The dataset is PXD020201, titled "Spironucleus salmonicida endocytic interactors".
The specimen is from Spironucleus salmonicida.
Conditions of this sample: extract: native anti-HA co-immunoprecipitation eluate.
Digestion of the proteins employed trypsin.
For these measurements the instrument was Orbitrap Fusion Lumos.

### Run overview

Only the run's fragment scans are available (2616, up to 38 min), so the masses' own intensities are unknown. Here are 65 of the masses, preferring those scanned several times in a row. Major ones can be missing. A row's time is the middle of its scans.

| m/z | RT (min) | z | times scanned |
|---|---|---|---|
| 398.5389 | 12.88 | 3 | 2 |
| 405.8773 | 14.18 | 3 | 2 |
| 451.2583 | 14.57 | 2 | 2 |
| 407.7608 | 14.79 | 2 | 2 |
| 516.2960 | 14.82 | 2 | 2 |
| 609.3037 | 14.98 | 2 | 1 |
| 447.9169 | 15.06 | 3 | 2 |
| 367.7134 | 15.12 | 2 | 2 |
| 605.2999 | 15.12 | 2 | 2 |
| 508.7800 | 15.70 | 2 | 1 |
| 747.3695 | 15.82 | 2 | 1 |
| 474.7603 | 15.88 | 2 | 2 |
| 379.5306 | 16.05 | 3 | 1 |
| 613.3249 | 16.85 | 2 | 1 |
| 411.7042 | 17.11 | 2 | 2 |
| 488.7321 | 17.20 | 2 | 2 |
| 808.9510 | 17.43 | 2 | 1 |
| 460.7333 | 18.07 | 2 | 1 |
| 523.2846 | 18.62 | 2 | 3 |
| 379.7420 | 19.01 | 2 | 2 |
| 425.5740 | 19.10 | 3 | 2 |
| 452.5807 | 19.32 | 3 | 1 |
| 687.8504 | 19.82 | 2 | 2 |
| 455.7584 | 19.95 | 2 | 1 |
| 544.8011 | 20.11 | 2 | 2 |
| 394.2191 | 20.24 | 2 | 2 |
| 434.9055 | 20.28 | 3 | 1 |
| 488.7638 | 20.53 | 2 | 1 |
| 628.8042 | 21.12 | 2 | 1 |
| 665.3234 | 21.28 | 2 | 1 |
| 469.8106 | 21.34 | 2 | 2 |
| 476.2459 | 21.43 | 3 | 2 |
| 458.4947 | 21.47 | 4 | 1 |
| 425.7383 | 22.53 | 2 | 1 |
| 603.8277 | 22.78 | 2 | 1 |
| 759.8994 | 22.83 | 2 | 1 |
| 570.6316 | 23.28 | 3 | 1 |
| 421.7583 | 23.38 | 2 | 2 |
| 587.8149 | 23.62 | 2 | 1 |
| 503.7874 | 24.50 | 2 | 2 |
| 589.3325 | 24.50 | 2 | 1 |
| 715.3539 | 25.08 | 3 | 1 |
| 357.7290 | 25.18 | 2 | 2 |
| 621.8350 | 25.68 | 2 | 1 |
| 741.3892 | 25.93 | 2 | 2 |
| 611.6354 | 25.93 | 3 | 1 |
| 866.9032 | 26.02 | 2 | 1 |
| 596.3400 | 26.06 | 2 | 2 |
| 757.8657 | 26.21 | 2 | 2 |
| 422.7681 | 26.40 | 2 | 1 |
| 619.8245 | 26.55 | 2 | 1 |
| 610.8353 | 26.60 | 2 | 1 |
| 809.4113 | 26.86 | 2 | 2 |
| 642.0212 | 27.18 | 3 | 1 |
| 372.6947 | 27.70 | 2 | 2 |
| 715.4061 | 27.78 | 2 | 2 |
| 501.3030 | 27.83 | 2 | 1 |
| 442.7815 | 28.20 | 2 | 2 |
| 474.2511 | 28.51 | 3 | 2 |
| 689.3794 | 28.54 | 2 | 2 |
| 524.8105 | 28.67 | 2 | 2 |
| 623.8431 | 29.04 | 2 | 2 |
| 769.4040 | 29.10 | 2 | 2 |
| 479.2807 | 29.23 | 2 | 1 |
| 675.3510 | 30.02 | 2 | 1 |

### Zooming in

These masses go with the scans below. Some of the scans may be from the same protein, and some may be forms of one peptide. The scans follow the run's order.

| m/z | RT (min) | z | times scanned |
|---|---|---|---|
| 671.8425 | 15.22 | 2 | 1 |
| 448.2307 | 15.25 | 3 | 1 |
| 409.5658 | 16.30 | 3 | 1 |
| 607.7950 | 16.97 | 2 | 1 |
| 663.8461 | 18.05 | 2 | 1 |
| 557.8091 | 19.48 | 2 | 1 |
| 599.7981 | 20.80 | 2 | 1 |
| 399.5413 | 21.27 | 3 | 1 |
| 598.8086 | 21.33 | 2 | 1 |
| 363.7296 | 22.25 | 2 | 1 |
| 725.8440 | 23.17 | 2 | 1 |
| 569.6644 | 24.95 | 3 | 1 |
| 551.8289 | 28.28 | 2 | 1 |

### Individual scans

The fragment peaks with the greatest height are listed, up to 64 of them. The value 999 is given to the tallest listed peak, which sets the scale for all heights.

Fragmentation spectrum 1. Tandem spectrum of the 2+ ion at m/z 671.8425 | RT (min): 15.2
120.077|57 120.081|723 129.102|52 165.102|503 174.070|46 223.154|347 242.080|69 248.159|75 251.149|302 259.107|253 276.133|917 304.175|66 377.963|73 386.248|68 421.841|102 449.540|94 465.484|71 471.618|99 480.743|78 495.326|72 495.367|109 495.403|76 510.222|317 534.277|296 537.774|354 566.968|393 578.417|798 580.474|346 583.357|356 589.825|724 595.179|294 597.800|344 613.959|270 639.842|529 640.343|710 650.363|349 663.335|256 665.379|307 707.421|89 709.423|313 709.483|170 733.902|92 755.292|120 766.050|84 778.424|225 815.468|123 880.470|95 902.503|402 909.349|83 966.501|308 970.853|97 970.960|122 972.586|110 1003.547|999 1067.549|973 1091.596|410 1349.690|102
Fragment ions: 650.363 [y5+] | 778.424 [y6+] | 966.501 [y8+] | 1067.549 [y9+] | 534.277 [y9++] | 276.133 [b2+] | 129.102 [y1-H2O+] | 386.248 [y3-CH4SO+] | 815.468 [y7-CH4SO+] | 902.503 [y8-CH4SO+] | 1003.547 [y9-CH4SO+] | 259.107 [b2-NH3+] | 639.842 [prec-CH4SO++] | 120.081 [immonium F] | 640.343 [prec-CH4SO++ iso1]
Proposed sequence: FQTSTQSIM[Oxidation]RK
Probability correct: 90%

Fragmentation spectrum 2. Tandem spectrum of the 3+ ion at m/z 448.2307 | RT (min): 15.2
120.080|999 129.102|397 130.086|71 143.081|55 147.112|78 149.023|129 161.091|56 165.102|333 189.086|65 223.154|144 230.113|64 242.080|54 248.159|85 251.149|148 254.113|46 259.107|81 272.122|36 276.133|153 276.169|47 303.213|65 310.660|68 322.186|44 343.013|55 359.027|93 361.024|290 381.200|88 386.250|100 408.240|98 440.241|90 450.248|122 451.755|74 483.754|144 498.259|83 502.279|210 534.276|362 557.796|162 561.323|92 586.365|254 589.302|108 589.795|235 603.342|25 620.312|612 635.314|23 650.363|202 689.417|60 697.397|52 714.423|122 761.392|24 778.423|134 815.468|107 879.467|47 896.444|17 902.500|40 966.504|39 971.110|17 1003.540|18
The same neutral mass as scan 1, at another charge and at about the same time. The peaks in common include that scan's b2+, y5+, y6+, y8+ and y9++.
Fragment ions: 147.112 [y1+] | 303.213 [y2+] | 450.248 [y3+] | 650.363 [y5+] | 778.423 [y6+] | 879.467 [y7+] | 440.241 [y7++] | 966.504 [y8+] | 483.754 [y8++] | 534.276 [y9++] | 276.133 [b2+] | 129.102 [y1-H2O+] | 130.086 [y1-NH3+] | 386.250 [y3-CH4SO+] | 586.365 [y5-CH4SO+] | 714.423 [y6-CH4SO+] | 761.392 [y6-NH3+] | 381.200 [y6-NH3++] | 815.468 [y7-CH4SO+] | 408.240 [y7-CH4SO++] | 902.500 [y8-CH4SO+] | 451.755 [y8-CH4SO++] | 502.279 [y9-CH4SO++] | 589.302 [y10-H2O++] | 259.107 [b2-NH3+] | 161.091 [int TS-CO] | 189.086 [int TS] | 230.113 [int QT] | 120.080 [immonium F]
Proposed sequence: FQTSTQSIM[Oxidation]RK
Probability correct: 99%
Likely also present: HIAETTKDVVTK/3 at m/z 447.92, with 248.159 [y2+] | 251.149 [b2+] | 322.186 [b3+] | 561.323 [y5+] | 689.417 [y6+] | 896.444 [b8+]

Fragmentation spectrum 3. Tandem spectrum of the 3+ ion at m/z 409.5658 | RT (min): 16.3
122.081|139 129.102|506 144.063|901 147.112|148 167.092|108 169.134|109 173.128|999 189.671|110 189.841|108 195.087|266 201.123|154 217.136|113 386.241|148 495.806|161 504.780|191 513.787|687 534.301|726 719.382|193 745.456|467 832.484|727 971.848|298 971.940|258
Fragment ions: 147.112 [y1+] | 745.456 [y6+] | 832.484 [y7+] | 513.787 [y9++] | 201.123 [b2+] | 129.102 [y1-H2O+] | 504.780 [y9-H2O++] | 173.128 [a2+] | 167.092 [int GH-CO] | 195.087 [int GH]
Proposed sequence: SLGHSTVRLEK
Probability correct: 90%

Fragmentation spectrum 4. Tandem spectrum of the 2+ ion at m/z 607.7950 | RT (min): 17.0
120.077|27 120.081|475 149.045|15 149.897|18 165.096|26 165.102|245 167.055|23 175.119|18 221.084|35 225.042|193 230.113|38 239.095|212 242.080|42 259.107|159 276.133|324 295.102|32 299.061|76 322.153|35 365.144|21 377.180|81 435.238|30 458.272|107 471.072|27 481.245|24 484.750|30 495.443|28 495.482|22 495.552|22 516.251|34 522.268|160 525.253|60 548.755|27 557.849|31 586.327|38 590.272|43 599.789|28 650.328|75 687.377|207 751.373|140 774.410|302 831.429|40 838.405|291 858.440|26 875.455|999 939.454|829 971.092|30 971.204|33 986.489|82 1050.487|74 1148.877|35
Against scan 2, this peptide measures about 128.09 Da lighter. Shared peaks include scan 2's b2+. Shifted by that mass: scan 2's y2+ to 175.119 (y1+ here), y3+ to 322.153 (y2+ here), y5+ to 522.268 (y4+ here), y6+ to 650.328 (y5+ here), y7+ to 751.373 (y6+ here).
Fragment ions: 175.119 [y1+] | 322.153 [y2+] | 435.238 [y3+] | 522.268 [y4+] | 650.328 [y5+] | 751.373 [y6+] | 838.405 [y7+] | 939.454 [y8+] | 276.133 [b2+] | 377.180 [b3+] | 458.272 [y4-CH4SO+] | 586.327 [y5-CH4SO+] | 687.377 [y6-CH4SO+] | 774.410 [y7-CH4SO+] | 875.455 [y8-CH4SO+] | 1050.487 [y9-NH3+] | 525.253 [y9-H2O++] | 259.107 [b2-NH3+] | 230.113 [int QT] | 120.081 [immonium F]
Proposed sequence: FQTSTQSIM[Oxidation]R
Probability correct: 99%

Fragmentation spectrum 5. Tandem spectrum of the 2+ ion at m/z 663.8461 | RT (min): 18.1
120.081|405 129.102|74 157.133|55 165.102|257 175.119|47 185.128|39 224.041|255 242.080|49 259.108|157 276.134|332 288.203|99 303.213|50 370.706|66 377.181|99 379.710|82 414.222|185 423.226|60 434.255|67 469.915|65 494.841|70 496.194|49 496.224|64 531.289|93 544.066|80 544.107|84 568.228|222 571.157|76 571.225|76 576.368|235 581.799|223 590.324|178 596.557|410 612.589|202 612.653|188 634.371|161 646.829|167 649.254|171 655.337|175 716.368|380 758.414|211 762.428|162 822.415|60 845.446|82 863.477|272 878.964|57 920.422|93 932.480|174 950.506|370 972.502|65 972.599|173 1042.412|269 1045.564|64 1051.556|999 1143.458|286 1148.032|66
Relative to scan 2, the neutral mass is about 15.99 Da lighter. Recurring here: scan 2's b2+ and y2+. Shifted by that mass: that scan's y3+ to 434.255, y5+ to 634.371, y6+ to 762.428, y7+ to 863.477, y8+ to 950.506.
Fragment ions: 303.213 [y2+] | 434.255 [y3+] | 634.371 [y5+] | 762.428 [y6+] | 863.477 [y7+] | 950.506 [y8+] | 1051.556 [y9+] | 276.134 [b2+] | 377.181 [b3+] | 129.102 [y1-H2O+] | 259.108 [b2-NH3+] | 655.337 [prec-NH3++] | 120.081 [immonium F]
Proposed sequence: FQTSTQSIMRK
Probability correct: 99%

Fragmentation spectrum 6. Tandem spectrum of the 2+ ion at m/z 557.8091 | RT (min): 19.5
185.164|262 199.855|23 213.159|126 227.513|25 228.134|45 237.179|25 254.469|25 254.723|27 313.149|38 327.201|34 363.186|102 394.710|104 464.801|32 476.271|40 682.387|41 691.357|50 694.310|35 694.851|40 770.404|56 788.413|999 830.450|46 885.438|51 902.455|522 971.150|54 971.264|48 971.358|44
Fragment ions: 363.186 [y3+] | 476.271 [y4+] | 691.357 [y6+] | 788.413 [y7+] | 394.710 [y7++] | 902.455 [y8+] | 213.159 [b2+] | 327.201 [b3+] | 770.404 [y7-H2O+] | 185.164 [a2+] | 228.134 [int LN] | 313.149 [int PSQ]
Proposed sequence: VLNPSQISEK
Probability correct: 99%

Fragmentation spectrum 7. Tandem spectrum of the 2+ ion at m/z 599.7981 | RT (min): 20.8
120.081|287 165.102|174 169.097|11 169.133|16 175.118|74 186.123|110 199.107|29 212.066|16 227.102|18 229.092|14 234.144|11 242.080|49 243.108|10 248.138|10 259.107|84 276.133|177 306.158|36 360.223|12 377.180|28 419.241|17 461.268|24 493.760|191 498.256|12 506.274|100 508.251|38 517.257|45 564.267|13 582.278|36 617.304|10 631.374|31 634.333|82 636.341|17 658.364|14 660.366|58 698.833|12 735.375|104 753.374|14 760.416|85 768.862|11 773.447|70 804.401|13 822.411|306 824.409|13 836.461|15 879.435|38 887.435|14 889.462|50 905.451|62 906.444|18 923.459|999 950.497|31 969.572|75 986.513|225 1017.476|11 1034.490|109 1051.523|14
Against scan 4, this peptide measures about 15.99 Da lighter. Recurring here: that scan's b2+, b3+ and y1+. Shifted by that mass: that scan's y2+ to 306.158, y3+ to 419.241, y4+ to 506.274, y5+ to 634.333, y6+ to 735.375.
Fragment ions: 175.118 [y1+] | 306.158 [y2+] | 419.241 [y3+] | 506.274 [y4+] | 634.333 [y5+] | 735.375 [y6+] | 822.411 [y7+] | 923.459 [y8+] | 1051.523 [y9+] | 276.133 [b2+] | 377.180 [b3+] | 617.304 [y5-NH3+] | 804.401 [y7-H2O+] | 905.451 [y8-H2O+] | 1034.490 [y9-NH3+] | 517.257 [y9-H2O++] | 259.107 [b2-NH3+] | 248.138 [a2+] | 120.081 [immonium F]
Proposed sequence: FQTSTQSIMR
Probability correct: 99%

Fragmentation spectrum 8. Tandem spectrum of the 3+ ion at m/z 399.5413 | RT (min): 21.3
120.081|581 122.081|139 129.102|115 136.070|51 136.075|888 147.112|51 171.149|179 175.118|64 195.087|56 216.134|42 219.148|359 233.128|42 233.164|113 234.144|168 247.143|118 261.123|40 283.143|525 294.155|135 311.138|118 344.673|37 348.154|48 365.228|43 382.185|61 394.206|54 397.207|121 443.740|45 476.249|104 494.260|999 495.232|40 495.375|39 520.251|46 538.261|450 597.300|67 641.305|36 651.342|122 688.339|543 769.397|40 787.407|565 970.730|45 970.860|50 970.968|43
Fragment ions: 147.112 [y1+] | 234.144 [y2+] | 397.207 [y3+] | 494.260 [y4+] | 688.339 [y6+] | 344.673 [y6++] | 787.407 [y7+] | 394.206 [y7++] | 443.740 [y8++] | 311.138 [b2+] | 129.102 [y1-H2O+] | 216.134 [y2-H2O+] | 476.249 [y4-H2O+] | 769.397 [y7-H2O+] | 283.143 [a2+] | 195.087 [int GH] | 219.148 [int FV-CO] | 233.128 [int PY-CO] | 247.143 [int FV] | 261.123 [int PY] | 294.155 [int VGH] | 348.154 [int PYS] | 120.081 [immonium F] | 136.075 [immonium Y]
Proposed sequence: YFVVGHPYSK
Probability correct: 99%

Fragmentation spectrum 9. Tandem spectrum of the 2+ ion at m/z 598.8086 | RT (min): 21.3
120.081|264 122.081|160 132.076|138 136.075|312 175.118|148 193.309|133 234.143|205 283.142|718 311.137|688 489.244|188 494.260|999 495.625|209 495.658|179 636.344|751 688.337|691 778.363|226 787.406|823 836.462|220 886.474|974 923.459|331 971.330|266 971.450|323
The same neutral mass as scan 8, in a different charge state and at about the same time. Recurring here: that scan's b2+, y2+, y4+, y6+ and y7+.
Fragment ions: 234.143 [y2+] | 494.260 [y4+] | 688.337 [y6+] | 787.406 [y7+] | 886.474 [y8+] | 311.137 [b2+] | 283.142 [a2+] | 120.081 [immonium F] | 136.075 [immonium Y]
Proposed sequence: YFVVGHPYSK
Probability correct: 99%

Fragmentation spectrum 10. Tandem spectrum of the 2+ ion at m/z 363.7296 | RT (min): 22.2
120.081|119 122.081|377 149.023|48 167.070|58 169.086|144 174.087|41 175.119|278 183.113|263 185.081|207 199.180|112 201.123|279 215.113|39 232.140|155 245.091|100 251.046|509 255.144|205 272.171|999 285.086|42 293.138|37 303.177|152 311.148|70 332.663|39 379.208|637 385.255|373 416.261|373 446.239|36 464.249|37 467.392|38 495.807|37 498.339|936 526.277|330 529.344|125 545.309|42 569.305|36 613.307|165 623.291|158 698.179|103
Fragment ions: -
Proposed sequence: unknown

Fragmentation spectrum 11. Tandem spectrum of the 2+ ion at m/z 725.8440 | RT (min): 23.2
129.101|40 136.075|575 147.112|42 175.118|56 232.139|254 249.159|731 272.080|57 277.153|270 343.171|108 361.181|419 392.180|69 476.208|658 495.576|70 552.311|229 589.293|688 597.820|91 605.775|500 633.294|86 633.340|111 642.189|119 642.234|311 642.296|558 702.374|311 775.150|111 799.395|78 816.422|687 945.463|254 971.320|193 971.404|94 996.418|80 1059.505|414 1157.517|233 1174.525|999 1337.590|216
Fragment ions: 175.118 [y1+] | 232.139 [y2+] | 361.181 [y3+] | 476.208 [y4+] | 589.293 [y5+] | 702.374 [y6+] | 816.422 [y7+] | 945.463 [y8+] | 1059.505 [y9+] | 1174.525 [y10+] | 1337.590 [y11+] | 277.153 [b2+] | 392.180 [b3+] | 343.171 [y3-H2O+] | 799.395 [y7-NH3+] | 249.159 [a2+] | 136.075 [immonium Y]
Proposed sequence: LYDNENLIDEGR
Probability correct: 99%

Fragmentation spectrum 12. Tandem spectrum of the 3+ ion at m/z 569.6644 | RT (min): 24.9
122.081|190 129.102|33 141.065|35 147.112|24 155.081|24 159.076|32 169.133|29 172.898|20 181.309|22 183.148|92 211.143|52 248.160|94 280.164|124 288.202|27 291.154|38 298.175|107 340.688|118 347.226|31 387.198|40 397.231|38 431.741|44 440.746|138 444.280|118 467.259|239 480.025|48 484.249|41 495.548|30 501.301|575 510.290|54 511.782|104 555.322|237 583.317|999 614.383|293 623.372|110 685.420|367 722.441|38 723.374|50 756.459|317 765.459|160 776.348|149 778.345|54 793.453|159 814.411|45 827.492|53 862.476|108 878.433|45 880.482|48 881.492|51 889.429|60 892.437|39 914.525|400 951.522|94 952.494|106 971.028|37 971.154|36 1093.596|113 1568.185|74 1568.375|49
Fragment ions: 147.112 [y1+] | 248.160 [y2+] | 347.226 [y3+] | 444.280 [y4+] | 501.301 [y5+] | 614.383 [y6+] | 685.420 [y7+] | 756.459 [y8+] | 827.492 [y9+] | 914.525 [y10+] | 387.198 [b3+] | 484.249 [b4+] | 583.317 [b5+] | 340.688 [b6++] | 793.453 [b7+] | 397.231 [b7++] | 880.482 [b8+] | 440.746 [b8++] | 951.522 [b9+] | 511.782 [b10++] | 1093.596 [b11+] | 129.102 [y1-H2O+] | 862.476 [b8-H2O+] | 431.741 [b8-H2O++] | 467.259 [b9-H2O++] | 555.322 [a5+] | 765.459 [a7+] | 141.065 [int SA-H2O] | 155.081 [int GP] | 159.076 [int SA] | 183.148 [int PI-CO] | 211.143 [int PI] | 280.164 [int PIS-H2O] | 298.175 [int PIS] | 881.492 [b8+ iso1]
Proposed sequence: TREPVPISAAAIGPVTK
Probability correct: 99%

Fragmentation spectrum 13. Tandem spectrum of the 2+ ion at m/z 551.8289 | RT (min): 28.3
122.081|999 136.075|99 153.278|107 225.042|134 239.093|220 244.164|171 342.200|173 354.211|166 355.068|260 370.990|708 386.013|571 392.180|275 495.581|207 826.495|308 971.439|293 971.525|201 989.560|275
Fragment ions: 244.164 [y2+] | 826.495 [y7+] | 989.560 [y8+] | 392.180 [b3+] | 354.211 [y3-H2O+] | 342.200 [int DLI] | 136.075 [immonium Y]
Proposed sequence: IYDLIIQPK
Probability correct: 90%

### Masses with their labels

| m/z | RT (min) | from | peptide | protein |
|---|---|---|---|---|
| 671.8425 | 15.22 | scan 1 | FQTSTQSIM[Oxidation]RK | Heat shock protein 70 (A0A9P8RYE9) |
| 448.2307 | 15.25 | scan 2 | FQTSTQSIM[Oxidation]RK | Heat shock protein 70 (A0A9P8RYE9) |
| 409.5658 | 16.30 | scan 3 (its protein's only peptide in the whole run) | SLGHSTVRLEK | AAA-4 domain protein (V6LKY6) (rests on one peptide) |
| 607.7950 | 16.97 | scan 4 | FQTSTQSIM[Oxidation]R | Heat shock protein 70 (A0A9P8RYE9) |
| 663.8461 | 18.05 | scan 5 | FQTSTQSIMRK | Heat shock protein 70 (A0A9P8RYE9) |
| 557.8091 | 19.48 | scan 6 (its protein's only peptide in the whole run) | VLNPSQISEK | protein-serine/threonine phosphatase (V6LHP7) (rests on one peptide) |
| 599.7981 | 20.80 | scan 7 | FQTSTQSIMR | Heat shock protein 70 (A0A9P8RYE9) |
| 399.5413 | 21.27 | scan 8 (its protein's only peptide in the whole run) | YFVVGHPYSK | SUN domain-containing protein (A0A9P8S2T7) (rests on one peptide) |
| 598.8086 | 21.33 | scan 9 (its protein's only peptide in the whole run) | YFVVGHPYSK | SUN domain-containing protein (A0A9P8S2T7) (rests on one peptide) |
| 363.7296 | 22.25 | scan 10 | unlabelled | - |
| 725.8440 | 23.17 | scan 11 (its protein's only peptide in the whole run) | LYDNENLIDEGR | Uncharacterized protein (V6LYN4) (rests on one peptide) |
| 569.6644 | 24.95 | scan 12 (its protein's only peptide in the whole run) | TREPVPISAAAIGPVTK | Eukaryotic translation initiation factor 5B (A0A9P8LY87) (rests on one peptide) |
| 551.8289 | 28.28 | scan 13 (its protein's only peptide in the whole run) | IYDLIIQPK | Uncharacterized protein (V6LPX6) (rests on one peptide) |

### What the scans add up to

- Scans 1, 2, 4, 5 and 7: 2 peptides of Heat shock protein 70 (SS50377_23526, A0A9P8RYE9). These scans cover residues 609-619 of its 641 residues.